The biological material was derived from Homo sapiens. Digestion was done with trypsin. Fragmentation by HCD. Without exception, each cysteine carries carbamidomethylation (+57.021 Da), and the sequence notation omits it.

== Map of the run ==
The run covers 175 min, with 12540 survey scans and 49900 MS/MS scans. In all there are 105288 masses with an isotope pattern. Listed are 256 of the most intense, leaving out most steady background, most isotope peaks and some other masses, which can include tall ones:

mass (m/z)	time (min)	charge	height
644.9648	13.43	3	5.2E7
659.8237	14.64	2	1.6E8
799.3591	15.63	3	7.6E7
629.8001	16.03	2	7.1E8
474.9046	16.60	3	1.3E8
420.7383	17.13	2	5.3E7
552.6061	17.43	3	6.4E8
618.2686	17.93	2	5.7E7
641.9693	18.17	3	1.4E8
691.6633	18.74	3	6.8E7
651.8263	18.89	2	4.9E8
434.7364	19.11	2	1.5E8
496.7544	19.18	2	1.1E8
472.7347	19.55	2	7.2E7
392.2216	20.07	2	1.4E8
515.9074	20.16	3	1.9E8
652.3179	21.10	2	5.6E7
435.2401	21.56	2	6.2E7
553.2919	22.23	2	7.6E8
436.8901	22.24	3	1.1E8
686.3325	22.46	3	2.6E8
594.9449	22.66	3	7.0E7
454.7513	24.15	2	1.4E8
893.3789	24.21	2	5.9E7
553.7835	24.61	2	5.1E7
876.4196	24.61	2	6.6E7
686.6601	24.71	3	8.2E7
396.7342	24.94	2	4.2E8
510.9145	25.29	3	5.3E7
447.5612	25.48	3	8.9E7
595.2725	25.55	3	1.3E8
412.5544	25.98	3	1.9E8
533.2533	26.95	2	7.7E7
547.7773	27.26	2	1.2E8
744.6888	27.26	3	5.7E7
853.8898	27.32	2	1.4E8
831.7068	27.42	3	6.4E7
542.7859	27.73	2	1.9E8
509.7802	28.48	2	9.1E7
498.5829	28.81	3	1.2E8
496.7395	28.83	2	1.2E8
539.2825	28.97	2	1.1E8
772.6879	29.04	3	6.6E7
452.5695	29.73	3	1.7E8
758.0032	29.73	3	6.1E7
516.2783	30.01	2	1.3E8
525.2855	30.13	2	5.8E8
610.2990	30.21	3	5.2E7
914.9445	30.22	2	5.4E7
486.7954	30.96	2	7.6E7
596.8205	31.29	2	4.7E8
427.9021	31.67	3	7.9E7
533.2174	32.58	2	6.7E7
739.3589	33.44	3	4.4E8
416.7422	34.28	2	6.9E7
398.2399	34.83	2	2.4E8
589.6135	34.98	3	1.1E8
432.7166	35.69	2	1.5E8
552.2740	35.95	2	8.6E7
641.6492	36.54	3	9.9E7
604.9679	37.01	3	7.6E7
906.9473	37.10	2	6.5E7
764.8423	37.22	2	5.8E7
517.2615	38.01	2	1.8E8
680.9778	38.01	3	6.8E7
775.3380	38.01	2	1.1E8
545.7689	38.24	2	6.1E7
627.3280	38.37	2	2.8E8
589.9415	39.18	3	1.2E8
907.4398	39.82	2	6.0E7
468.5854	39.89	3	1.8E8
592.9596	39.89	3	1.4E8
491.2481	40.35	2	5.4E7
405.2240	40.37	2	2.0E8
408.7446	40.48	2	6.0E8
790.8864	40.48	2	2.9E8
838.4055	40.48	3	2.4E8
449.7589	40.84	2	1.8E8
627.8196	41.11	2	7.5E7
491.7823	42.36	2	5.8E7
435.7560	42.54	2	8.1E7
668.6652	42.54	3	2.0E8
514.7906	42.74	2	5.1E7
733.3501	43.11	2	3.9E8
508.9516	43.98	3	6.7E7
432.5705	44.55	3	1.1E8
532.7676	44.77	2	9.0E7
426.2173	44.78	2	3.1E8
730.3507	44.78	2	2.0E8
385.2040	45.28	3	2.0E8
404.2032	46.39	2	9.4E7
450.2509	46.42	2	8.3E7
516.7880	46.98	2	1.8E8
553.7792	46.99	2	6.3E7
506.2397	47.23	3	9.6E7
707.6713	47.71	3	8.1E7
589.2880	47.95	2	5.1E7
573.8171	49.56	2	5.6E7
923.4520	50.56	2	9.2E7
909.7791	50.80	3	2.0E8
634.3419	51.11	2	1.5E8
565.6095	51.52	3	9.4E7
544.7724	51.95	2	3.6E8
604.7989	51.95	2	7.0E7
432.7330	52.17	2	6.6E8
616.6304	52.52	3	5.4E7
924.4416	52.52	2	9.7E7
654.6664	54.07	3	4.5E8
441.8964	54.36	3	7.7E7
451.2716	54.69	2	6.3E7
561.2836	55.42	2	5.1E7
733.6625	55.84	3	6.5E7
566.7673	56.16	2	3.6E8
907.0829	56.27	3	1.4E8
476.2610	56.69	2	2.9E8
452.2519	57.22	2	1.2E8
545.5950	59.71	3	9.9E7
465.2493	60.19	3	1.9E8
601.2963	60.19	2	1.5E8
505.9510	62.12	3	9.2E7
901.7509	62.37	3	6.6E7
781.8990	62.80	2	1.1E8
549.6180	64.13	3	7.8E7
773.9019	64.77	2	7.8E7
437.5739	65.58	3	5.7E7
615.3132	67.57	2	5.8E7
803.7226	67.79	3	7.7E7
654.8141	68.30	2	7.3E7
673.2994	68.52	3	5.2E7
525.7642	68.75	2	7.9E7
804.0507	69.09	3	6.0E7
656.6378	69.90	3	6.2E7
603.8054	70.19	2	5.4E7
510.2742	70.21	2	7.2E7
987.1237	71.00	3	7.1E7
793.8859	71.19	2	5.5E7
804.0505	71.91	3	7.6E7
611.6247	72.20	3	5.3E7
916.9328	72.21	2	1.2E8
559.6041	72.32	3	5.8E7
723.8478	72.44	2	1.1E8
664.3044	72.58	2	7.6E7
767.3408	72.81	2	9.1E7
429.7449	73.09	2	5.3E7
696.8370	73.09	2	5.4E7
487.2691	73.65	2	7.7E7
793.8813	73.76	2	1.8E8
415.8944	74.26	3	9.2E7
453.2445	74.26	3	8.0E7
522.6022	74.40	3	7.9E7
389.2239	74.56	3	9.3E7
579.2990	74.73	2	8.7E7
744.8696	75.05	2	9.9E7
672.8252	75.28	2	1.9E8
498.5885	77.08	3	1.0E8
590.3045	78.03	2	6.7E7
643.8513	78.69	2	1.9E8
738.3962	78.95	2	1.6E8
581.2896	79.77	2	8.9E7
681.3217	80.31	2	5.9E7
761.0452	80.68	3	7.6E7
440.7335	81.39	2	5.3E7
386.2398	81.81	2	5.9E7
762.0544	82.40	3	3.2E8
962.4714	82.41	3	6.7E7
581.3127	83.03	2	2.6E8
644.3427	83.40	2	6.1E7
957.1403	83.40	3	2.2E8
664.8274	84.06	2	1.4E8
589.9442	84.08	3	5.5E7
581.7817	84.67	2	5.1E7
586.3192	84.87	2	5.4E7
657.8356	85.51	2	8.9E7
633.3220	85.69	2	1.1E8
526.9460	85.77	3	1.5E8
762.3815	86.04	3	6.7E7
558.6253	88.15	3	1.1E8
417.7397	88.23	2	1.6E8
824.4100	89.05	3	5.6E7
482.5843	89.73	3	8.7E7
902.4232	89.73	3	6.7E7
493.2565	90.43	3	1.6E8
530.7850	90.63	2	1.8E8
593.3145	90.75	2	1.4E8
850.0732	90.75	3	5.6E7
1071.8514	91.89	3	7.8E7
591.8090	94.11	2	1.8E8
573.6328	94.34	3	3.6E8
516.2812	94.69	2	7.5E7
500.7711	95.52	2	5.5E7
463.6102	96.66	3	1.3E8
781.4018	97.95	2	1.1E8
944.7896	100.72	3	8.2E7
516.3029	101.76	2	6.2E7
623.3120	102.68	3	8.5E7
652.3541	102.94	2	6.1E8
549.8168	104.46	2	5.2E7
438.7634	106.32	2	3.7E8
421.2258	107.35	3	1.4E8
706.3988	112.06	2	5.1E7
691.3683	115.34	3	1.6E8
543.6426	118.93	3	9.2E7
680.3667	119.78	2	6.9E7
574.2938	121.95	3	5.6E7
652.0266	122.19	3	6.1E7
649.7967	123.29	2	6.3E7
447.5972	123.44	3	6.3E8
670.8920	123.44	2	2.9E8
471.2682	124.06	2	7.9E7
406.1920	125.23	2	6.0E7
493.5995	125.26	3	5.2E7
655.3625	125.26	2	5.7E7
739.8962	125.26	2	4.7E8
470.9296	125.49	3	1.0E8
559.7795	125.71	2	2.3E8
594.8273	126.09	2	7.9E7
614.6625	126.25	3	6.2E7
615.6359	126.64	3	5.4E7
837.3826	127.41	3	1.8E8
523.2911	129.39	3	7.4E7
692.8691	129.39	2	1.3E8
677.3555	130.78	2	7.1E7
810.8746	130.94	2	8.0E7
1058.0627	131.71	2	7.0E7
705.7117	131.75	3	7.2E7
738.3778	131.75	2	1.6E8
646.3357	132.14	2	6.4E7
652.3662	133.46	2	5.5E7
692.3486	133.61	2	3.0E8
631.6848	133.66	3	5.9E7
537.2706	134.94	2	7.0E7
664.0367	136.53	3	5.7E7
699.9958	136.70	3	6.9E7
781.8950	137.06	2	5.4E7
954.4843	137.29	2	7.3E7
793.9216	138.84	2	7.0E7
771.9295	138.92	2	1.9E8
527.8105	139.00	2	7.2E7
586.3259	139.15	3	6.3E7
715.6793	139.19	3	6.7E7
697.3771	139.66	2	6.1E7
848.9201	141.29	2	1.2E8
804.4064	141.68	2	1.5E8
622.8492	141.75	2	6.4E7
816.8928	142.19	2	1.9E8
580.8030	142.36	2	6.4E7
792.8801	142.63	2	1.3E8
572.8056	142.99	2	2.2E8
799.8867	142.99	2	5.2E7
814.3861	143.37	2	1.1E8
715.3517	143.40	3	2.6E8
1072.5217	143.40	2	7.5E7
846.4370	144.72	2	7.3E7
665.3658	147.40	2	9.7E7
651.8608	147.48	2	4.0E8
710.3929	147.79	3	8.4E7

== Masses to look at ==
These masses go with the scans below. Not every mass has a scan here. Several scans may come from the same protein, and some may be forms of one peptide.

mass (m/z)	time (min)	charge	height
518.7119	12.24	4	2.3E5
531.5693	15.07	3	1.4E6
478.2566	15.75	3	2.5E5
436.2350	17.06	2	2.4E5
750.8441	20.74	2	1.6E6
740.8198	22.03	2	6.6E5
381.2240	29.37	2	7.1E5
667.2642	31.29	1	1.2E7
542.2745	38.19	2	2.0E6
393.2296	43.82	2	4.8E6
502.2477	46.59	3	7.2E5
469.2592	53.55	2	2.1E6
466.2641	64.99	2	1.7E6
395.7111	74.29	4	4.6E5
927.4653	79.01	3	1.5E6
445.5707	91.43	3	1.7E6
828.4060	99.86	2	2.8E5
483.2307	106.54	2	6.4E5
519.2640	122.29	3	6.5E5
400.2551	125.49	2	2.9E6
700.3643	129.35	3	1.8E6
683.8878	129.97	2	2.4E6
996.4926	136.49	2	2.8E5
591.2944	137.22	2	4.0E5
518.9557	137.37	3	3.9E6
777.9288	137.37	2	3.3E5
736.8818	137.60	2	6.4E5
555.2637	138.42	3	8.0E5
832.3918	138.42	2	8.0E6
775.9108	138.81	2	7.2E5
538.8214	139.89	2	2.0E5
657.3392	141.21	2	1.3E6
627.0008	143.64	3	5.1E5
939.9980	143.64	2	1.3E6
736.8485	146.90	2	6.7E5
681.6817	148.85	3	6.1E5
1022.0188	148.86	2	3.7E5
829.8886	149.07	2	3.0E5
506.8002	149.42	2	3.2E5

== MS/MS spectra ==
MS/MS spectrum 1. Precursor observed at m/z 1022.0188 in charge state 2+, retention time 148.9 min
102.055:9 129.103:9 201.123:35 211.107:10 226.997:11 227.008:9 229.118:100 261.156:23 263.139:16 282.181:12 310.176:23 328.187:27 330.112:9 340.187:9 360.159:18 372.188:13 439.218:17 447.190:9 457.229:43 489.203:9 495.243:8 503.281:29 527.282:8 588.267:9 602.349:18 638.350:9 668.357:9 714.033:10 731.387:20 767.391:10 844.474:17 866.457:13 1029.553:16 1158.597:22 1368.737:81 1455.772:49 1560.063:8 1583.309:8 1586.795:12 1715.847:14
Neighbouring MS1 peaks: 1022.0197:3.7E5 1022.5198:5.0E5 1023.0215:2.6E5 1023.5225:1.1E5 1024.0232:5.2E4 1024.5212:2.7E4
Peptide candidates:
1. EVVEMSPLENAIEVLENK [0.99]
Assignments:
261.156 → y_2
503.281 → y_4
602.349 → y_5
731.387 → y_6
844.474 → y_7
1029.553 → y_9
1158.597 → y_10
1368.737 → y_12
1455.772 → y_13
1586.795 → y_14
1715.847 → y_15
229.118 → b_2
328.187 → b_3
457.229 → b_4
588.267 → b_5
129.103 → y_1-H2O
372.188 → y_3-H2O
211.107 → b_2-H2O
310.176 → b_3-H2O
439.218 → b_4-H2O
102.055 → a_1
201.123 → a_2
340.187 → internal-PLE
360.159 → internal-VEM
447.190 → internal-VEMS
638.350 → internal-PLENAI

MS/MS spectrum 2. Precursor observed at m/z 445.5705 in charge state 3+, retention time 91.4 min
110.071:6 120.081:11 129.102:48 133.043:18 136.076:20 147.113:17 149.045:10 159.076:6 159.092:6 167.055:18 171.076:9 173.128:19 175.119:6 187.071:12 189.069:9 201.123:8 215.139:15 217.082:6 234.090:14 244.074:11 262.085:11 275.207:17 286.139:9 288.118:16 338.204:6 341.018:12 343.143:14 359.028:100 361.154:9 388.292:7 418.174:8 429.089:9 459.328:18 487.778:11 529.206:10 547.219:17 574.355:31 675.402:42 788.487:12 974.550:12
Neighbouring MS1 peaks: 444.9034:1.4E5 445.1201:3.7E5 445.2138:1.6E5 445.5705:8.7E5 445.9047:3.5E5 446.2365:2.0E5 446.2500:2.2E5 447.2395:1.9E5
Peptide candidates:
1. CTVGEITDALKK [0.99]
Assignments:
147.113 → y_1
275.207 → y_2
388.292 → y_3
459.328 → y_4
574.355 → y_5
675.402 → y_6
338.204 → y_6++
788.487 → y_7
974.550 → y_9
487.778 → y_9++
262.085 → b_2
361.154 → b_3
418.174 → b_4
547.219 → b_5
129.102 → y_1-H2O
244.074 → b_2-H2O
343.143 → b_3-H2O
529.206 → b_5-H2O
133.043 → a_1
234.090 → a_2
159.076 → internal-GE-CO
173.128 → internal-TV-CO
187.071 → internal-GE
201.123 → internal-TV
215.139 → internal-IT
217.082 → internal-TD
286.139 → internal-VGE
288.118 → internal-TDA

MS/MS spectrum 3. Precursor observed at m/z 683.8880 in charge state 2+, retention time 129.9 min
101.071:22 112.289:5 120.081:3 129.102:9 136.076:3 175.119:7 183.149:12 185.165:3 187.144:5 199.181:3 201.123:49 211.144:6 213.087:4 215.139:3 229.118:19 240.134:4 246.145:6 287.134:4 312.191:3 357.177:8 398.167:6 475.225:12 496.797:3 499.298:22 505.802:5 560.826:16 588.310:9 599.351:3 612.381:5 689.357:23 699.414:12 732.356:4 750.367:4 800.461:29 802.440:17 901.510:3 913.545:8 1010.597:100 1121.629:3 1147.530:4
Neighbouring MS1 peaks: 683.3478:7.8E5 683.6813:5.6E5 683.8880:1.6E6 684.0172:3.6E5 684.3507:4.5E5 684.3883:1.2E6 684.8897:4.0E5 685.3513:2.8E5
Peptide candidates:
1. DIQPITSLPGVAR [0.99]
Assignments:
175.119 → y_1
499.298 → y_5
612.381 → y_6
699.414 → y_7
800.461 → y_8
913.545 → y_9
1010.597 → y_10
505.802 → y_10++
229.118 → b_2
357.177 → b_3
496.797 → y_10-H2O++
560.826 → y_11-H2O++
201.123 → a_2
183.149 → internal-PI-CO
187.144 → internal-IT-CO
211.144 → internal-PI
215.139 → internal-IT
312.191 → internal-PIT
101.071 → Q immonium

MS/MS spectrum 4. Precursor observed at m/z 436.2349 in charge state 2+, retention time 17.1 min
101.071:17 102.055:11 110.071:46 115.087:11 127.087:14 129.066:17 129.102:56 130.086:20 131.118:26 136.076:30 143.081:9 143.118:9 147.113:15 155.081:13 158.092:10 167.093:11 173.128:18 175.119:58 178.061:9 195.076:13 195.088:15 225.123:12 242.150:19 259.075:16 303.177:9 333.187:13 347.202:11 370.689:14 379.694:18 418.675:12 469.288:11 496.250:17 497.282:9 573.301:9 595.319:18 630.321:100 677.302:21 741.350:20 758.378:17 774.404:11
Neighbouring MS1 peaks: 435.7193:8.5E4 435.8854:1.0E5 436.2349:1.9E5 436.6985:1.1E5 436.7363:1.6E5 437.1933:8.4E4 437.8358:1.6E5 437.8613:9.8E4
Peptide candidates:
1. LQGPETAR [0.99]
Assignments:
175.119 → y_1
347.202 → y_3
573.301 → y_5
630.321 → y_6
758.378 → y_7
379.694 → y_7++
242.150 → b_2
158.092 → y_1-NH3
741.350 → y_7-NH3
370.689 → y_7-H2O++
225.123 → b_2-NH3
101.071 → Q immonium
102.055 → E immonium

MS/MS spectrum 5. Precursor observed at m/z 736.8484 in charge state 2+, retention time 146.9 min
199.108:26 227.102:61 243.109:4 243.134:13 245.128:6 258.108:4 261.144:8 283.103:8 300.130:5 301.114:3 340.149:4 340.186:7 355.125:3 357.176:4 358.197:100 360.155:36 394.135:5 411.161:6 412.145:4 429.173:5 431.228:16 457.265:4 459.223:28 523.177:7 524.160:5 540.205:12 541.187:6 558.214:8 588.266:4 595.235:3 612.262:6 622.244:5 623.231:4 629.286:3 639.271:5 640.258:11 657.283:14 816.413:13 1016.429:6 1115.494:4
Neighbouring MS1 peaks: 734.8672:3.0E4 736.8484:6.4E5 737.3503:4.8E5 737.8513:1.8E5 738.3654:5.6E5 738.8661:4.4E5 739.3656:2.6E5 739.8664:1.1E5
Peptide candidates:
1. EGNQEVPFDVPEL [0.99]
Assignments:
261.144 → y_2
358.197 → y_3
457.265 → y_4
816.413 → y_7
301.114 → b_3
429.173 → b_4
558.214 → b_5
657.283 → b_6
1016.429 → b_9
1115.494 → b_10
243.134 → y_2-H2O
340.186 → y_3-H2O
283.103 → b_3-H2O
411.161 → b_4-H2O
412.145 → b_4-NH3
540.205 → b_5-H2O
541.187 → b_5-NH3
639.271 → b_6-H2O
640.258 → b_6-NH3
629.286 → a_6
199.108 → internal-PE-CO
227.102 → internal-PE
243.109 → internal-NQ
245.128 → internal-PF
258.108 → internal-QE
300.130 → internal-GNQ
357.176 → internal-QEV
360.155 → internal-PFD
459.223 → internal-VPFD

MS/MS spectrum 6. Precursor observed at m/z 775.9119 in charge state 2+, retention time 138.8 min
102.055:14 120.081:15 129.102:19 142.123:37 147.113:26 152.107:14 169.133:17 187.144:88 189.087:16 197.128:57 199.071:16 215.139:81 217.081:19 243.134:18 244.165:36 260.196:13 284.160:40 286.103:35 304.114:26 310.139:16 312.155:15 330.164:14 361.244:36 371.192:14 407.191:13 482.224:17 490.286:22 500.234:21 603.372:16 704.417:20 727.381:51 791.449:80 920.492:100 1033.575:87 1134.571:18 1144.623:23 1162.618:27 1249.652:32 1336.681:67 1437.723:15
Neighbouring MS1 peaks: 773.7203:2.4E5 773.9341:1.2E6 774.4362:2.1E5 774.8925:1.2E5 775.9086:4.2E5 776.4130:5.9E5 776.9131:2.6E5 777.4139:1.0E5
Peptide candidates:
1. LTSSELESTLETLK [0.99]
Assignments:
147.113 → y_1
260.196 → y_2
361.244 → y_3
490.286 → y_4
603.372 → y_5
704.417 → y_6
791.449 → y_7
920.492 → y_8
1033.575 → y_9
1162.618 → y_10
1249.652 → y_11
1336.681 → y_12
1437.723 → y_13
215.139 → b_2
129.102 → y_1-H2O
197.128 → b_2-H2O
284.160 → b_3-H2O
371.192 → b_4-H2O
500.234 → b_5-H2O
187.144 → a_2
189.087 → internal-TS
199.071 → internal-SE-H2O
217.081 → internal-SE
243.134 → internal-EL
286.103 → internal-SSE-H2O
304.114 → internal-SSE
312.155 → internal-SEL-H2O
330.164 → internal-SEL
102.055 → E immonium

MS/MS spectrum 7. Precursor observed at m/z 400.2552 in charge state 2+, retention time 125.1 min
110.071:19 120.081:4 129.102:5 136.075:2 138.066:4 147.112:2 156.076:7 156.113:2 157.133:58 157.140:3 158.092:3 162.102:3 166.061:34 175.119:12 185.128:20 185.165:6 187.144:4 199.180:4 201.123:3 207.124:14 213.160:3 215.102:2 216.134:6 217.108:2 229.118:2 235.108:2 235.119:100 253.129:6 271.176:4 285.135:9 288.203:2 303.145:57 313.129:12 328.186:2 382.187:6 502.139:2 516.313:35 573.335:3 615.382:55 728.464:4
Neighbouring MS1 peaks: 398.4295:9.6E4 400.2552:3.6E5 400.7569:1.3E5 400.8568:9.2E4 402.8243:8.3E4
Peptide candidates:
1. ALVDILR [0.95]
Assignments:
175.119 → y_1
288.203 → y_2
516.313 → y_4
615.382 → y_5
728.464 → y_6
185.128 → b_2
158.092 → y_1-NH3
271.176 → y_2-NH3
157.133 → a_2
328.186 → internal-LVD

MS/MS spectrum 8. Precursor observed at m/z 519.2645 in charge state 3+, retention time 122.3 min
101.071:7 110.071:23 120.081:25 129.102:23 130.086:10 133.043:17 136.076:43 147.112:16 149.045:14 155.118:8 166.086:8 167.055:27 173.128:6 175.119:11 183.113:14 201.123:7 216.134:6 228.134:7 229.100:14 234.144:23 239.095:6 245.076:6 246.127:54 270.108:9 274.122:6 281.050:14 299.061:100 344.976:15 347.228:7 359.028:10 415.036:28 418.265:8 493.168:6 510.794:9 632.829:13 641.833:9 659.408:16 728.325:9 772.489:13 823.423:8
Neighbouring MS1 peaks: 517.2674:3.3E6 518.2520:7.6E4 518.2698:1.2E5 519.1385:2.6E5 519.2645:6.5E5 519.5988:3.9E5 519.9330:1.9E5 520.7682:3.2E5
Peptide candidates:
1. CLEDEHLLQAISK [0.99]
Assignments:
147.112 → y_1
234.144 → y_2
347.228 → y_3
418.265 → y_4
659.408 → y_6
772.489 → y_7
641.833 → y_11++
274.122 → b_2
129.102 → y_1-H2O
130.086 → y_1-NH3
216.134 → y_2-H2O
201.123 → y_4-NH3++
510.794 → y_9-H2O++
632.829 → y_11-H2O++
133.043 → a_1
246.127 → a_2
101.071 → Q immonium
110.071 → H immonium

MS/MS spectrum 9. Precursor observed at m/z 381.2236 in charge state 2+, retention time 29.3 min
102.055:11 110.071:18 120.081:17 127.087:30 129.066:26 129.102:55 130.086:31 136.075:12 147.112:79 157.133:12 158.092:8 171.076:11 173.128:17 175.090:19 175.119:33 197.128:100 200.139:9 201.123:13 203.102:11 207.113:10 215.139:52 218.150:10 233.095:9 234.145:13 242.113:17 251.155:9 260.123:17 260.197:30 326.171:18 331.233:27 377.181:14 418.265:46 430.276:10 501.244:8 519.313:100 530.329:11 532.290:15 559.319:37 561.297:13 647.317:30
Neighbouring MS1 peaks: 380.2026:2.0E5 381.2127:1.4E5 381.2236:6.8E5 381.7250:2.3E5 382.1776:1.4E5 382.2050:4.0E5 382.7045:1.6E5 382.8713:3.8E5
Peptide candidates:
1. EITSAIK [0.99]
Assignments:
147.112 → y_1
260.197 → y_2
331.233 → y_3
418.265 → y_4
519.313 → y_5
129.102 → y_1-H2O
130.086 → y_1-NH3
201.123 → y_4-NH3++
251.155 → y_5-H2O++
326.171 → b_3-H2O
102.055 → a_1
215.139 → a_2
242.113 → internal-TSA-H2O
260.123 → internal-TSA

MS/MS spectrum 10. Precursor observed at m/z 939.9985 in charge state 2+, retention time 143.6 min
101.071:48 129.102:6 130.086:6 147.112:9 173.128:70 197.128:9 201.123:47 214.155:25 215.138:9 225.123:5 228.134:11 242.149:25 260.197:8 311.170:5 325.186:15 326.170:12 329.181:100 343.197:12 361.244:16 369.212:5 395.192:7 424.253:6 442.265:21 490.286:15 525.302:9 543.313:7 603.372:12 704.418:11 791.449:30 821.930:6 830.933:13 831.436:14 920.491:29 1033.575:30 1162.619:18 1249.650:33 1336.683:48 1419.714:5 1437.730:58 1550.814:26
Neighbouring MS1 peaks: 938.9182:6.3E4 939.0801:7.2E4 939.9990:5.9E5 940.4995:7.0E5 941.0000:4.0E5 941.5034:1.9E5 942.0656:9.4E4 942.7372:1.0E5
Relative to scan 6, this peptide measures about 328.17 Da heavier. Recurring here: scan 6's y_6, y_7, y_8, y_9, y_10, y_11, y_12 and y_13. Moved by the same mass: scan 6's b_2 to 543.313 (b_5 here).
Peptide candidates:
1. TVQLTSSELESTLETLK [0.99]
Assignments:
147.112 → y_1
260.197 → y_2
361.244 → y_3
490.286 → y_4
603.372 → y_5
704.418 → y_6
791.449 → y_7
920.491 → y_8
1033.575 → y_9
1162.619 → y_10
1249.650 → y_11
1336.683 → y_12
1437.730 → y_13
1550.814 → y_14
201.123 → b_2
329.181 → b_3
442.265 → b_4
543.313 → b_5
129.102 → y_1-H2O
130.086 → y_1-NH3
1419.714 → y_13-H2O
830.933 → y_15-H2O++
311.170 → b_3-H2O
424.253 → b_4-H2O
525.302 → b_5-H2O
173.128 → a_2
197.128 → internal-LT-H2O
214.155 → internal-QL-CO
215.138 → internal-LT
228.134 → internal-VQ
242.149 → internal-QL
325.186 → internal-QLT-H2O
343.197 → internal-QLT
101.071 → Q immonium
831.436 → y_15-H2O++ M+1

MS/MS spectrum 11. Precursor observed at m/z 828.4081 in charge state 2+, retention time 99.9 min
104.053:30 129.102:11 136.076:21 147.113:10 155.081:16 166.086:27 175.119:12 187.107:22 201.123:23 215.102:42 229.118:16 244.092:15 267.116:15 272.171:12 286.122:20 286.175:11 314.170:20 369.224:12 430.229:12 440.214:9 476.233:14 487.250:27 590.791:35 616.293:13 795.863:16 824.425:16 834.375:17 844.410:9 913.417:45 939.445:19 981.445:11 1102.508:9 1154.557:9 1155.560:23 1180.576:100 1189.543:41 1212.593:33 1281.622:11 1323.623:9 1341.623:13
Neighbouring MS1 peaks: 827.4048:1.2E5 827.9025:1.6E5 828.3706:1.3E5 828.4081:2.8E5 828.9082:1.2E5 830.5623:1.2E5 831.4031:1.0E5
Peptide candidates:
1. SSSLTPGIGGPDSMPPR [0.90]
Assignments:
175.119 → y_1
272.171 → y_2
369.224 → y_3
913.417 → y_9
1180.576 → y_12
590.791 → y_12++
1281.622 → y_13
476.233 → b_5
244.092 → b_3-H2O
104.053 → M immonium
Probably mixed in: ATMYSYDSASIQYR (2+), giving y_7 824.425, y_8 939.445, y_9 1102.508, y_10 1189.543

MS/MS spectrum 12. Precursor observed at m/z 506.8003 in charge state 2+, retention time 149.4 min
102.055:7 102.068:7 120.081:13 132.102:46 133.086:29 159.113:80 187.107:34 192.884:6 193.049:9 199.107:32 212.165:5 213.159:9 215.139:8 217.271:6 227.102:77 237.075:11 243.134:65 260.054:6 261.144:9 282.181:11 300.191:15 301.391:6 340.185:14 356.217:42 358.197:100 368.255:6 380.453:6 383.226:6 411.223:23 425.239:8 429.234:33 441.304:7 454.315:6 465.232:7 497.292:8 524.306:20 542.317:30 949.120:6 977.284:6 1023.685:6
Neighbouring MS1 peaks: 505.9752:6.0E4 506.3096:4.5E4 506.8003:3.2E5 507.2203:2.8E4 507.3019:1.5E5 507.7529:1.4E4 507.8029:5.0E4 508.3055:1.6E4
Peptide candidates:
1. SVLELIPEL [0.99]
Assignments:
132.102 → y_1
261.144 → y_2
358.197 → y_3
187.107 → b_2
300.191 → b_3
429.234 → b_4
542.317 → b_5
243.134 → y_2-H2O
340.185 → y_3-H2O
282.181 → b_3-H2O
411.223 → b_4-H2O
524.306 → b_5-H2O
159.113 → a_2
199.107 → internal-PE-CO
213.159 → internal-VL
227.102 → internal-PE
356.217 → internal-LEL
102.055 → E immonium

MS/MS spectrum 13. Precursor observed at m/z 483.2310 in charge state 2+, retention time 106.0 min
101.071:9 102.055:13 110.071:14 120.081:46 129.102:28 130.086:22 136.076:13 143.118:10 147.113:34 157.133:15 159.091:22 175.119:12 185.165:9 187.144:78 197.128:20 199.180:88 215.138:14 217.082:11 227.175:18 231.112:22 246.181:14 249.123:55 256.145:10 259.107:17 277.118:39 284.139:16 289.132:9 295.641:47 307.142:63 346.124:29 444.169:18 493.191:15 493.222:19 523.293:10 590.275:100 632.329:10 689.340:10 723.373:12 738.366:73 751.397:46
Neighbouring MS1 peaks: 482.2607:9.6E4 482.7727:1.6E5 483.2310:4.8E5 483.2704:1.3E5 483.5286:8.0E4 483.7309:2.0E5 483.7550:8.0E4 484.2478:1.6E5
Peptide candidates:
1. EFVPWCK [0.99]
Assignments:
147.113 → y_1
307.142 → y_2
493.222 → y_3
590.275 → y_4
295.641 → y_4++
689.340 → y_5
277.118 → b_2
129.102 → y_1-H2O
130.086 → y_1-NH3
289.132 → y_2-H2O
259.107 → b_2-H2O
102.055 → a_1
249.123 → a_2
197.128 → internal-VP
256.145 → internal-PW-CO
284.139 → internal-PW
444.169 → internal-PWC
120.081 → F immonium
159.091 → W immonium

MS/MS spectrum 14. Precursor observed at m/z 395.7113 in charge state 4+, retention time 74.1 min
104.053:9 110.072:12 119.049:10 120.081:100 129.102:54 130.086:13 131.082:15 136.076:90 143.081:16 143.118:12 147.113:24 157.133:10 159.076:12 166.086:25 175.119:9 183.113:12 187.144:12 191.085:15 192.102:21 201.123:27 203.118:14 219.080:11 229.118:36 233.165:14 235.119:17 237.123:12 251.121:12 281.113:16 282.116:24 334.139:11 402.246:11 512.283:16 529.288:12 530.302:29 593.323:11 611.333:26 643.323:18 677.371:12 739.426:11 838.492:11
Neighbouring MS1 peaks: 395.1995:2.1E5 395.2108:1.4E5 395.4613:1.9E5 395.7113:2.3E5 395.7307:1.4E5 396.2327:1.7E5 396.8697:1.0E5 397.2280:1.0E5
Peptide candidates:
1. YTSAVSMVKPHMVK via the M+2 peak [0.90]
Assignments:
147.113 → y_1
611.333 → y_5
739.426 → y_6
838.492 → y_7
129.102 → y_1-H2O
130.086 → y_1-NH3
334.139 → b_3-H2O
237.123 → a_2
104.053 → M immonium
110.072 → H immonium
136.076 → Y immonium

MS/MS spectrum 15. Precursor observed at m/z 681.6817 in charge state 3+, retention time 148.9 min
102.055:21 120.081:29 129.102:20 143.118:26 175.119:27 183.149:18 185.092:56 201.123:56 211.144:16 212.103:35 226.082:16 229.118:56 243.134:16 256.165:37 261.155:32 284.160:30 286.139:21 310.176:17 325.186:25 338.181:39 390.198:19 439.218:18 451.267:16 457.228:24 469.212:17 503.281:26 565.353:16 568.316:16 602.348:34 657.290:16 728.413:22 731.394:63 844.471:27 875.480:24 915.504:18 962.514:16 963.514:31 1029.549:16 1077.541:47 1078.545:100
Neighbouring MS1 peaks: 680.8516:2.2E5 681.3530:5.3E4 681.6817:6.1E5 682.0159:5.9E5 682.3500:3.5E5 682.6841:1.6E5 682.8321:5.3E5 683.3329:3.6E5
The same neutral mass as scan 1, in a different charge state and at about the same time. Shared peaks include scan 1's b_2, b_4, y_2, y_4, y_5, y_6, y_7 and y_9.
Peptide candidates:
1. EVVEMSPLENAIEVLENK [0.99]
Assignments:
261.155 → y_2
390.198 → y_3
503.281 → y_4
602.348 → y_5
731.394 → y_6
844.471 → y_7
915.504 → y_8
1029.549 → y_9
229.118 → b_2
457.228 → b_4
129.102 → y_1-H2O
310.176 → b_3-H2O
439.218 → b_4-H2O
657.290 → b_6-H2O
102.055 → a_1
201.123 → a_2

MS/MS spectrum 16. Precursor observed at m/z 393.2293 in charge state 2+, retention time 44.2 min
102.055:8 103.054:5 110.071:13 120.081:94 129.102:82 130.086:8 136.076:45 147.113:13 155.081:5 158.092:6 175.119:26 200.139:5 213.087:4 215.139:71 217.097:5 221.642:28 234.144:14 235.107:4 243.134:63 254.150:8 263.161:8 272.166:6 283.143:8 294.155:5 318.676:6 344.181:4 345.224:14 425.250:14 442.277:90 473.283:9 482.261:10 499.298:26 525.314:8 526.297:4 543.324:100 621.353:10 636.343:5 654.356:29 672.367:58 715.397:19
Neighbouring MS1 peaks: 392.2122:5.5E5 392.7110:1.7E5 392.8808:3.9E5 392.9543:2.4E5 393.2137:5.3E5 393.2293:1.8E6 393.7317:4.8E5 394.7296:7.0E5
Peptide candidates:
1. IETPGIR [0.99]
Assignments:
175.119 → y_1
345.224 → y_3
442.277 → y_4
221.642 → y_4++
543.324 → y_5
272.166 → y_5++
672.367 → y_6
243.134 → b_2
344.181 → b_3
158.092 → y_1-NH3
425.250 → y_4-NH3
525.314 → y_5-H2O
526.297 → y_5-NH3
263.161 → y_5-H2O++
654.356 → y_6-H2O
215.139 → a_2
155.081 → internal-PG
102.055 → E immonium

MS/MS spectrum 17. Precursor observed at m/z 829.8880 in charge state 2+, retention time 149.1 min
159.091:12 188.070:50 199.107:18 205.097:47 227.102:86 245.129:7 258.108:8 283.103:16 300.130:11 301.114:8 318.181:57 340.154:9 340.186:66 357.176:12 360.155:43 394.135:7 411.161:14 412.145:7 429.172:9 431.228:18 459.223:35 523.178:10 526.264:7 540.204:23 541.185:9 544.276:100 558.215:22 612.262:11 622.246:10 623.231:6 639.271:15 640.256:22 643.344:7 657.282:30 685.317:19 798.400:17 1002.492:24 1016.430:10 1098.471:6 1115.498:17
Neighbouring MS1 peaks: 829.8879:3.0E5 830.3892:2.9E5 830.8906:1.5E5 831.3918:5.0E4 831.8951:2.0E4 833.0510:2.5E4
Against scan 5, this peptide measures about 186.08 Da heavier. Recurring here: scan 5's b_3, b_4, b_5, b_6, b_9 and b_10. Moved by the same mass: scan 5's y_3 to 544.276 (y_4 here), y_4 to 643.344 (y_5 here), y_7 to 1002.492 (y_8 here).
Peptide candidates:
1. EGNQEVPFDVPELW [0.99]
Assignments:
205.097 → y_1
318.181 → y_2
544.276 → y_4
643.344 → y_5
1002.492 → y_8
301.114 → b_3
429.172 → b_4
558.215 → b_5
657.282 → b_6
1016.430 → b_9
1115.498 → b_10
526.264 → y_4-H2O
283.103 → b_3-H2O
411.161 → b_4-H2O
412.145 → b_4-NH3
540.204 → b_5-H2O
541.185 → b_5-NH3
639.271 → b_6-H2O
640.256 → b_6-NH3
1098.471 → b_10-NH3
199.107 → internal-PE-CO
227.102 → internal-PE
245.129 → internal-PF
258.108 → internal-QE
300.130 → internal-GNQ
340.186 → internal-PEL
357.176 → internal-QEV
360.155 → internal-PFD
459.223 → internal-VPFD
685.317 → internal-PFDVPE
159.091 → W immonium

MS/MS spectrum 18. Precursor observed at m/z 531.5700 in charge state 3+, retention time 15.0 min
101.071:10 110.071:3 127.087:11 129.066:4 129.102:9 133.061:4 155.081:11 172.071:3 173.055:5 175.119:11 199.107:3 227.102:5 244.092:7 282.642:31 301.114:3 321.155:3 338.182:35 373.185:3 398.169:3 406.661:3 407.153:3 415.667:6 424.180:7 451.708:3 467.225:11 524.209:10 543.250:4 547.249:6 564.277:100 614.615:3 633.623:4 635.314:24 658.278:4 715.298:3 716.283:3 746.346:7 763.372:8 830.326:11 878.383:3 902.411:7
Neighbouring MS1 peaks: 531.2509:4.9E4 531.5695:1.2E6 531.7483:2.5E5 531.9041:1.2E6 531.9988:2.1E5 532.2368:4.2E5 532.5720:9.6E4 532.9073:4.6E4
Peptide candidates:
1. NGKDQDGDQAPEYR [0.99]
Assignments:
175.119 → y_1
338.182 → y_2
467.225 → y_3
564.277 → y_4
282.642 → y_4++
635.314 → y_5
763.372 → y_6
172.071 → b_2
543.250 → b_5
658.278 → b_6
715.298 → b_7
830.326 → b_8
415.667 → b_8++
321.155 → y_2-NH3
547.249 → y_4-NH3
746.346 → y_6-NH3
373.185 → y_6-H2O++
398.169 → b_4-NH3
406.661 → b_8-H2O++
407.153 → b_8-NH3++
173.055 → internal-DG
199.107 → internal-PE-CO
227.102 → internal-PE
244.092 → internal-DQ
301.114 → internal-QDG
101.071 → Q immonium

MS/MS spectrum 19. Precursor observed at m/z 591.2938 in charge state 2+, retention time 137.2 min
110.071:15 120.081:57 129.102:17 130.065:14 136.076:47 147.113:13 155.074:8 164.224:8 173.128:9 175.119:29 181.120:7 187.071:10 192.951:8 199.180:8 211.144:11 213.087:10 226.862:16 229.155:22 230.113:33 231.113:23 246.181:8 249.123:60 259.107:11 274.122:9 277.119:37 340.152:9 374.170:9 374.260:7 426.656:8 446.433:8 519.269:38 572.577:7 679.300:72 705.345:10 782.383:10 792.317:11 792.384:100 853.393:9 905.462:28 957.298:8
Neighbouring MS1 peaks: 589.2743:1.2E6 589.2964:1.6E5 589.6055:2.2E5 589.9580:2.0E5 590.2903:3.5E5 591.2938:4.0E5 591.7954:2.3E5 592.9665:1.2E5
Peptide candidates:
1. EFILCCLAR [0.90]
Assignments:
175.119 → y_1
519.269 → y_4
679.300 → y_5
340.152 → y_5++
792.384 → y_6
905.462 → y_7
277.119 → b_2
259.107 → b_2-H2O
249.123 → a_2
274.122 → internal-LC
120.081 → F immonium

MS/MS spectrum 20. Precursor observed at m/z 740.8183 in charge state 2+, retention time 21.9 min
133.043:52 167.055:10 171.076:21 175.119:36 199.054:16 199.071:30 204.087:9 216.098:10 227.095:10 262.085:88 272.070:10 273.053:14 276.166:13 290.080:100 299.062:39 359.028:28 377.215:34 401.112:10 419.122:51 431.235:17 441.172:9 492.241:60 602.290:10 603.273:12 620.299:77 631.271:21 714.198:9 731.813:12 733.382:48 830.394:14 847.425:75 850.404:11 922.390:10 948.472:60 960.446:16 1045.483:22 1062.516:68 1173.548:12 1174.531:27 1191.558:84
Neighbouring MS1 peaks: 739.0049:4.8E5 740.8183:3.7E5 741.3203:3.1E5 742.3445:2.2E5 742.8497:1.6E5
Peptide candidates:
1. CEENTNLQDTTR [0.99]
Assignments:
175.119 → y_1
276.166 → y_2
377.215 → y_3
492.241 → y_4
620.299 → y_5
733.382 → y_6
847.425 → y_7
948.472 → y_8
1062.516 → y_9
1191.558 → y_10
290.080 → b_2
419.122 → b_3
602.290 → y_5-H2O
603.273 → y_5-NH3
830.394 → y_7-NH3
1045.483 → y_9-NH3
1173.548 → y_10-H2O
1174.531 → y_10-NH3
272.070 → b_2-H2O
401.112 → b_3-H2O
133.043 → a_1
262.085 → a_2
731.813 → prec-H2O++
216.098 → internal-NT

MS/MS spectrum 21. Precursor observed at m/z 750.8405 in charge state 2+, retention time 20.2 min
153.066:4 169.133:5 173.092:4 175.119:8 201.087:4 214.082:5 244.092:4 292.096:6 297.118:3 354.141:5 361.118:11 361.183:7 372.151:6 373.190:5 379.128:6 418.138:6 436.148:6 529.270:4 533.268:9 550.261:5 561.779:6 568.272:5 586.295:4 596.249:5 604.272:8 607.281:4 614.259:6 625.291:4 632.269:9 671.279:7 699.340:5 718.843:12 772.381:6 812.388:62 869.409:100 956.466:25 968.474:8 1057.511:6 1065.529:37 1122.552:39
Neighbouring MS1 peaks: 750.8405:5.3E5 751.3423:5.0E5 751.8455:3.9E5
Peptide candidates:
1. SGSM(ox)GPVGP(ox)P(ox)GPAGER [0.90]
Assignments:
175.119 → y_1
361.183 → y_3
529.270 → y_5
586.295 → y_6
699.340 → y_7
812.388 → y_8
869.409 → y_9
968.474 → y_10
1065.529 → y_11
533.268 → y_11++
1122.552 → y_12
561.779 → y_12++
379.128 → b_4
436.148 → b_5
632.269 → b_7
214.082 → b_3-H2O
361.118 → b_4-H2O
372.151 → b_5-CH4SO
418.138 → b_5-H2O
568.272 → b_7-CH4SO
614.259 → b_7-H2O
625.291 → b_8-CH4SO
671.279 → b_8-H2O
604.272 → a_7
718.843 → prec-CH4SO++
292.096 → internal-GSM(ox)

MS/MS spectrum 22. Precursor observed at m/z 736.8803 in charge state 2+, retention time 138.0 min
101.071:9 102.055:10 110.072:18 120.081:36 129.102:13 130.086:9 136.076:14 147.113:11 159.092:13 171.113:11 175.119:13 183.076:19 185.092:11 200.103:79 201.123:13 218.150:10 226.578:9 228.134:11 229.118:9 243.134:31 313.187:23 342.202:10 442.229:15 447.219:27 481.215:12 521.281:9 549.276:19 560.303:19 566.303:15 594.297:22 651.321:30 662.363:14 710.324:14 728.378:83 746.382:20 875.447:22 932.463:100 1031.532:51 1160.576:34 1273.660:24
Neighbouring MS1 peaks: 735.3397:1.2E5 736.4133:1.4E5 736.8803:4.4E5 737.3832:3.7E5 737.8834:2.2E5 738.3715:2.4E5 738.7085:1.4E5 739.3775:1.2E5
Peptide candidates:
1. AQLEVGFPPVMER [0.99]
Assignments:
175.119 → y_1
728.378 → y_6
875.447 → y_7
932.463 → y_8
1031.532 → y_9
1160.576 → y_10
1273.660 → y_11
200.103 → b_2
313.187 → b_3
442.229 → b_4
183.076 → b_2-NH3
201.123 → internal-EV-CO
229.118 → internal-EV
243.134 → internal-LE
342.202 → internal-LEV
101.071 → Q immonium
102.055 → E immonium
120.081 → F immonium

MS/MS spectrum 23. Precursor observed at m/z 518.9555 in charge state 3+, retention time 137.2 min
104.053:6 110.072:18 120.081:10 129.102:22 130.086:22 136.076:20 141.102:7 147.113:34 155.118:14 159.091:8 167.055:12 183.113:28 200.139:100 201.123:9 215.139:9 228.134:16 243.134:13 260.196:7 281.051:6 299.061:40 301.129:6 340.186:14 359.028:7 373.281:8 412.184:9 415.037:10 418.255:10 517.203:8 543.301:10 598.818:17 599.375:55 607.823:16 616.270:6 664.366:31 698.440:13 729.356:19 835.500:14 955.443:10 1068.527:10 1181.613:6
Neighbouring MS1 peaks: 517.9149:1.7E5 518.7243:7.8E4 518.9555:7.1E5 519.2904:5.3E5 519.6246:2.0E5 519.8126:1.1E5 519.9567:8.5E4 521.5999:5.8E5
Peptide candidates:
1. NLLESYHVPELIK [0.99]
Assignments:
147.113 → y_1
260.196 → y_2
373.281 → y_3
599.375 → y_5
698.440 → y_6
835.500 → y_7
418.255 → y_7++
543.301 → y_9++
607.823 → y_10++
664.366 → y_11++
228.134 → b_2
129.102 → y_1-H2O
130.086 → y_1-NH3
598.818 → y_10-H2O++
200.139 → a_2
215.139 → internal-LE-CO
243.134 → internal-LE
301.129 → internal-YH
340.186 → internal-PEL
517.203 → internal-ESYH
110.072 → H immonium
136.076 → Y immonium

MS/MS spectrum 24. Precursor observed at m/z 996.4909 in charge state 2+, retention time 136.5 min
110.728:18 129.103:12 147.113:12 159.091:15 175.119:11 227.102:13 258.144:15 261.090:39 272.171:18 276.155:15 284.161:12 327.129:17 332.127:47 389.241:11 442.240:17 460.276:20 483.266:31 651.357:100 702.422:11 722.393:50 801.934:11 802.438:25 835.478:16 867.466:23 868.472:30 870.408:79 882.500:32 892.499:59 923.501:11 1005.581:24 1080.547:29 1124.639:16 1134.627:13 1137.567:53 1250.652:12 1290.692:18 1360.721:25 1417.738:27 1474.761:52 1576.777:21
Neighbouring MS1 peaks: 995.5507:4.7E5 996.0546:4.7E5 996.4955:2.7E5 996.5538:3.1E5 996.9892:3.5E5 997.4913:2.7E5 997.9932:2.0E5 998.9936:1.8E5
Peptide candidates:
1. MEAWGGPEELGLAPAPNPR [0.90]
Assignments:
175.119 → y_1
272.171 → y_2
483.266 → y_4
651.357 → y_6
722.393 → y_7
835.478 → y_8
892.499 → y_9
1005.581 → y_10
1134.627 → y_11
1360.721 → y_13
1417.738 → y_14
1474.761 → y_15
261.090 → b_2
332.127 → b_3
227.102 → internal-PE
159.091 → W immonium
Probably mixed in: VEGRPGASLPPLDLQALEK (2+), giving y_1 147.113, y_2 276.155, y_3 389.241, b_4 442.240, y_4 460.276, b_9 867.466

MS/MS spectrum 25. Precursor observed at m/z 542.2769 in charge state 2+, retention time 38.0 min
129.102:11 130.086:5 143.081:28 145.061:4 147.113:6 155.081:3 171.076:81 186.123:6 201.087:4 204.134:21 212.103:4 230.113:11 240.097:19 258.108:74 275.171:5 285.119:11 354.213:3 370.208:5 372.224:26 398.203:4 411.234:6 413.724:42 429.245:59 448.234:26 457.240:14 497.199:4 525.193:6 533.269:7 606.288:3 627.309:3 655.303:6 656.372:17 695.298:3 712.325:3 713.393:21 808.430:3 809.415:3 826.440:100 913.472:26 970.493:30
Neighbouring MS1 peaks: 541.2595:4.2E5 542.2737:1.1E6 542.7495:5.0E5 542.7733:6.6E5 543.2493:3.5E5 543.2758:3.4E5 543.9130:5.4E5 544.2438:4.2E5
Peptide candidates: no reliable match

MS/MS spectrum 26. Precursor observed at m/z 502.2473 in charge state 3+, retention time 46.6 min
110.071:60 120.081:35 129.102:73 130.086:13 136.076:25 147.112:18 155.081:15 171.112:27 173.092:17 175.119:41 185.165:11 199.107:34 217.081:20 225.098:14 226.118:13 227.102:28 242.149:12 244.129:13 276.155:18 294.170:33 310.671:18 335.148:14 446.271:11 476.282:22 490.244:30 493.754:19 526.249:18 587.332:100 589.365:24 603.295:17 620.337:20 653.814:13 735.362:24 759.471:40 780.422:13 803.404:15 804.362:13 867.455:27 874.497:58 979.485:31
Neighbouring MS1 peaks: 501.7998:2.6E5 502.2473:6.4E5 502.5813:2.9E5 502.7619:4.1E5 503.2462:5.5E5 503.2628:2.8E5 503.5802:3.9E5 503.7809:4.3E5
Peptide candidates:
1. TPTPEPFDSETRK [0.99]
Assignments:
147.112 → y_1
620.337 → y_5
310.671 → y_5++
735.362 → y_6
979.485 → y_8
490.244 → y_8++
603.295 → y_10++
653.814 → y_11++
199.107 → b_2
526.249 → b_5
129.102 → y_1-H2O
130.086 → y_1-NH3
171.112 → a_2
120.081 → F immonium

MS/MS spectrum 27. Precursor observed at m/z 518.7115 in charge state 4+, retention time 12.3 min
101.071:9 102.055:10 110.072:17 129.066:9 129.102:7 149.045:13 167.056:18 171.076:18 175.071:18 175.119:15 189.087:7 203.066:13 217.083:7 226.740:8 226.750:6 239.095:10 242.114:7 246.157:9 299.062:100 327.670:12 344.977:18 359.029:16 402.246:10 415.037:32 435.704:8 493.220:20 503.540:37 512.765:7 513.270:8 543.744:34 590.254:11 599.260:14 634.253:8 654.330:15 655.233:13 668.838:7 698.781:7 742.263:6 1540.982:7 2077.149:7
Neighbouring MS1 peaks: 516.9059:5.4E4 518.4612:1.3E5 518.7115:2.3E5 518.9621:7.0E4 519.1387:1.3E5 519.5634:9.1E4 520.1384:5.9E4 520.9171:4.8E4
Peptide candidates:
1. DSGHEESDQTDSEHDVQR via the M+1 peak [0.99]
Assignments:
175.119 → y_1
402.246 → y_3
654.330 → y_5
327.670 → y_5++
435.704 → y_7++
493.220 → y_8++
543.744 → y_9++
203.066 → b_2
655.233 → b_6
742.263 → b_7
599.260 → y_10-NH3++
175.071 → a_2
101.071 → Q immonium
102.055 → E immonium
110.072 → H immonium

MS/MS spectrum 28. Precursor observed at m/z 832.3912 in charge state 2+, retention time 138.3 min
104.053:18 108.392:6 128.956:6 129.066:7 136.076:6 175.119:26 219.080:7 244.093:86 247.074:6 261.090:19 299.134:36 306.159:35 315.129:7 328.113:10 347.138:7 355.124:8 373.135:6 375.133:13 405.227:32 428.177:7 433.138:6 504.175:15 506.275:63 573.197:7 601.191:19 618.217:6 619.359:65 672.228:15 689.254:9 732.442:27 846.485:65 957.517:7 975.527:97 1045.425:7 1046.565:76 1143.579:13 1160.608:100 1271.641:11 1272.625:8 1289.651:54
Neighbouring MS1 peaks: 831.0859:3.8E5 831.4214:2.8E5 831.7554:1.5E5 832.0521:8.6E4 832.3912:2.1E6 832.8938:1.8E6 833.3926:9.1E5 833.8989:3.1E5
Peptide candidates:
1. AGDMENAENILTVMR [0.99]
Assignments:
175.119 → y_1
306.159 → y_2
405.227 → y_3
506.275 → y_4
619.359 → y_5
732.442 → y_6
846.485 → y_7
975.527 → y_8
1046.565 → y_9
1160.608 → y_10
1289.651 → y_11
129.066 → b_2
244.093 → b_3
375.133 → b_4
504.175 → b_5
618.217 → b_6
689.254 → b_7
1045.425 → b_10
957.517 → y_8-H2O
1143.579 → y_10-NH3
1271.641 → y_11-H2O
1272.625 → y_11-NH3
601.191 → b_6-NH3
672.228 → b_7-NH3
347.138 → a_4
219.080 → internal-DM-CO
247.074 → internal-DM
261.090 → internal-ME
315.129 → internal-ENA
433.138 → internal-GDME
104.053 → M immonium

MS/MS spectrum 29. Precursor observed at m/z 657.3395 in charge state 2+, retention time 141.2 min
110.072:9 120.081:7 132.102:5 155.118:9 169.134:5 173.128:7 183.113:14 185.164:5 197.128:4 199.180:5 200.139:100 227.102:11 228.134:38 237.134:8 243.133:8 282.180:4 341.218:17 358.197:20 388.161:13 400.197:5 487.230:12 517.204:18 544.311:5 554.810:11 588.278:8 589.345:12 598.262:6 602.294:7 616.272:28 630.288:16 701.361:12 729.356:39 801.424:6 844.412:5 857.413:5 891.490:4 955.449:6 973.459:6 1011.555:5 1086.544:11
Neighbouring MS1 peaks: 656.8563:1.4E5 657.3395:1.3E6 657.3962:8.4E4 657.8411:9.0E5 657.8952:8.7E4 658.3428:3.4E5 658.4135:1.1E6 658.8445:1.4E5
Relative to scan 23, the neutral mass is about 241.18 Da lighter. Recurring here: scan 23's b_2. Moved by the same mass, divided by the ion's charge: that scan's y_3 to 132.102 (y_1 here), y_5 to 358.197 (y_3 here), y_10++ to 487.230 (y_8++ here).
Peptide candidates:
1. NLLESYHVPEL [0.99]
Assignments:
132.102 → y_1
358.197 → y_3
844.412 → y_7
973.459 → y_8
487.230 → y_8++
1086.544 → y_9
228.134 → b_2
341.218 → b_3
857.413 → b_7
243.133 → y_2-H2O
955.449 → y_8-H2O
200.139 → a_2
169.134 → internal-VP-CO
197.128 → internal-VP
227.102 → internal-PE
237.134 → internal-HV
388.161 → internal-SYH
400.197 → internal-YHV
517.204 → internal-ESYH
110.072 → H immonium

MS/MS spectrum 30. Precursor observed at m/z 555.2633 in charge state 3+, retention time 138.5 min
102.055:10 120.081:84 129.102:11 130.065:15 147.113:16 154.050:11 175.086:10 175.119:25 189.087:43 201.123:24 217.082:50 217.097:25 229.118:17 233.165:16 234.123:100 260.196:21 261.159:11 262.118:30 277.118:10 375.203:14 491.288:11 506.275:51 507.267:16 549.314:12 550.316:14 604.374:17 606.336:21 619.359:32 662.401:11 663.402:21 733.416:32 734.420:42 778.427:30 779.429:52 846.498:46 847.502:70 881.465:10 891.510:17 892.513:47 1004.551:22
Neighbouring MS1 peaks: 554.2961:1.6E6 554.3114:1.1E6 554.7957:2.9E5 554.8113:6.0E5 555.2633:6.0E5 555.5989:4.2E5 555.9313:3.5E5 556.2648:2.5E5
The same neutral mass as scan 28, in a different charge state and at about the same time. The peaks in common include that scan's y_1, y_4, y_5 and y_7.
Peptide candidates:
1. AGDMENAENILTVMR [0.90]
Assignments:
175.119 → y_1
506.275 → y_4
619.359 → y_5
846.498 → y_7
102.055 → E immonium

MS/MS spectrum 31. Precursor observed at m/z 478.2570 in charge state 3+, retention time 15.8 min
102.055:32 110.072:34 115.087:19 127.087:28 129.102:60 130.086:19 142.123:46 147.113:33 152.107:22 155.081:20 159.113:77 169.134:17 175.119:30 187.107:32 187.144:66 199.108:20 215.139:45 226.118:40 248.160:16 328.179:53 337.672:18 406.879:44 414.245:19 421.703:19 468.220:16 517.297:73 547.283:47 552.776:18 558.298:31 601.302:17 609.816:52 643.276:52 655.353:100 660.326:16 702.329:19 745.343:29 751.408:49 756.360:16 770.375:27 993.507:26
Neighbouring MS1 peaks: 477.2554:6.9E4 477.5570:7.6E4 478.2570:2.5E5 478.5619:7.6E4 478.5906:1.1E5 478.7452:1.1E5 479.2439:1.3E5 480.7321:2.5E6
Peptide candidates:
1. LTPQNQPHPTATK [0.99]
Assignments:
147.113 → y_1
248.160 → y_2
517.297 → y_5
751.408 → y_7
993.507 → y_9
609.816 → y_11++
406.879 → y_11+++
215.139 → b_2
129.102 → y_1-H2O
130.086 → y_1-NH3
552.776 → y_10-NH3++
601.302 → y_11-NH3++
187.144 → a_2
468.220 → internal-PQNQ
702.329 → internal-PQNQPH
110.072 → H immonium

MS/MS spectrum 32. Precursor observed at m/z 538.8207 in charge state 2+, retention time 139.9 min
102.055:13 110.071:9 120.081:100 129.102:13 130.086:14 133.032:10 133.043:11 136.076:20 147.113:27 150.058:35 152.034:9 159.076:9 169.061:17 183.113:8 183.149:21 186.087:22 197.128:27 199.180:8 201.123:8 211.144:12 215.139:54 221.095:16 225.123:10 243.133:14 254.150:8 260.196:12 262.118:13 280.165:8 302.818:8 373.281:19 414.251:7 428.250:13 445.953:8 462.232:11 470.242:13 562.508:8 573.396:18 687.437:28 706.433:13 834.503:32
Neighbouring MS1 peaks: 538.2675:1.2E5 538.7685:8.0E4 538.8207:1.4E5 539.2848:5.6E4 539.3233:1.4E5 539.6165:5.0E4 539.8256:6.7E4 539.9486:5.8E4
Peptide candidates:
1. ELFNSILLK [0.99]
Assignments:
147.113 → y_1
260.196 → y_2
373.281 → y_3
573.396 → y_5
687.437 → y_6
834.503 → y_7
243.133 → b_2
129.102 → y_1-H2O
130.086 → y_1-NH3
225.123 → b_2-H2O
102.055 → a_1
215.139 → a_2
183.113 → internal-SI-H2O
201.123 → internal-SI
262.118 → internal-FN
428.250 → internal-NSIL
462.232 → internal-LFNS
120.081 → F immonium

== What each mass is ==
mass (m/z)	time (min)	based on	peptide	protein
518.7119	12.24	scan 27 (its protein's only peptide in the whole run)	DSGHEESDQTDSEHDVQR via the M+1 peak	PCDH19 (rests on one peptide)
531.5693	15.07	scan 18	NGKDQDGDQAPEYR	MOG
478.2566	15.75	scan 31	LTPQNQPHPTATK	CAMSAP1
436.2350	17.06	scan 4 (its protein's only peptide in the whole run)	LQGPETAR	GPD1 (rests on one peptide)
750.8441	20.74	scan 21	SGSM(ox)GPVGP(ox)P(ox)GPAGER	COL16A1
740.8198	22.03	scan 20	CEENTNLQDTTR	DOCK4
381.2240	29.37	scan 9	EITSAIK	MMUT
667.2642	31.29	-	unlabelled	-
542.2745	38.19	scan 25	unlabelled	-
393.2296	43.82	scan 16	IETPGIR	LRPPRC
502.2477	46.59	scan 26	TPTPEPFDSETRK	NRBP2
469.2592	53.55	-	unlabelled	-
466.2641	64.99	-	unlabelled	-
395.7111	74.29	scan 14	YTSAVSMVKPHMVK via the M+2 peak	COQ10A
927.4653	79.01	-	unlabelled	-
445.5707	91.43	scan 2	CTVGEITDALKK	MMUT
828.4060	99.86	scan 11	SSSLTPGIGGPDSMPPR	SHISA7
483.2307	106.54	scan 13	EFVPWCK	COQ10A
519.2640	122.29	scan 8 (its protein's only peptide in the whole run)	CLEDEHLLQAISK	MTMR6 (rests on one peptide)
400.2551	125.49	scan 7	ALVDILR	SHISA7 (or a close relative)
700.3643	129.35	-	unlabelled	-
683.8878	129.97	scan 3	DIQPITSLPGVAR	ALAD
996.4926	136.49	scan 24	MEAWGGPEELGLAPAPNPR	SHISA7
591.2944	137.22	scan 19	EFILCCLAR	NRBP2
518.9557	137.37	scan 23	NLLESYHVPELIK	LRPPRC
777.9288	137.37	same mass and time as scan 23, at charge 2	NLLESYHVPELIK	LRPPRC
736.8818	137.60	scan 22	AQLEVGFPPVMER	COQ10A
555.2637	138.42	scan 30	AGDMENAENILTVMR	LRPPRC
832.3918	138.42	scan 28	AGDMENAENILTVMR	LRPPRC
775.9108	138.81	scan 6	LTSSELESTLETLK	LRPPRC
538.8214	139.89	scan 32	ELFNSILLK	DOCK4
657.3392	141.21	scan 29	NLLESYHVPEL	LRPPRC
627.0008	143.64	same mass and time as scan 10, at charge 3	TVQLTSSELESTLETLK	LRPPRC
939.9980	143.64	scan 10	TVQLTSSELESTLETLK	LRPPRC
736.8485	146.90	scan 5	EGNQEVPFDVPEL	LRPPRC
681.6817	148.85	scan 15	EVVEMSPLENAIEVLENK	DOCK4
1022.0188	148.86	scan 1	EVVEMSPLENAIEVLENK	DOCK4
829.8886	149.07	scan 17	EGNQEVPFDVPELW	LRPPRC
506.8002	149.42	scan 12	SVLELIPEL	LRPPRC

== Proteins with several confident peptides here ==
- Scans 1, 15, 20 and 32: 3 peptides of Dedicator of cytokinesis protein 4 (DOCK4, Q8N1I0). These scans cover residues 530-541, 1129-1137 and 1462-1479 of its 1966 residues.
- Scans 2 and 9: 2 peptides of Methylmalonyl-CoA mutase, mitochondrial (MMUT, P22033). These scans cover residues 560-571 and 596-602 of its 750 residues.
- Scans 5, 6, 10, 12, 16, 17, 23, 28, 29 and 30: 9 peptides of Leucine-rich PPR motif-containing protein, mitochondrial (LRPPRC, P42704). These scans cover residues 245-259, 628-640, 656-672, 911-917, 1002-1015 and 1306-1314 of its 1394 residues.
- Scans 7, 11 and 24: 3 peptides of Protein shisa-7 (SHISA7, A6NL88). These scans cover residues 225-231, 245-261 and 363-381 of its 538 residues. 1 of the peptides could also come from a close relative.
- Scans 13, 14 and 22: 3 peptides of Coenzyme Q-binding protein COQ10 homolog A, mitochondrial (COQ10A, Q96MF6). These scans cover residues 112-118 and 132-158 of its 247 residues.
- Scans 19 and 26: 2 peptides of Nuclear receptor-binding protein 2 (NRBP2, Q9NSY0). These scans cover residues 281-289 and 409-421 of its 501 residues.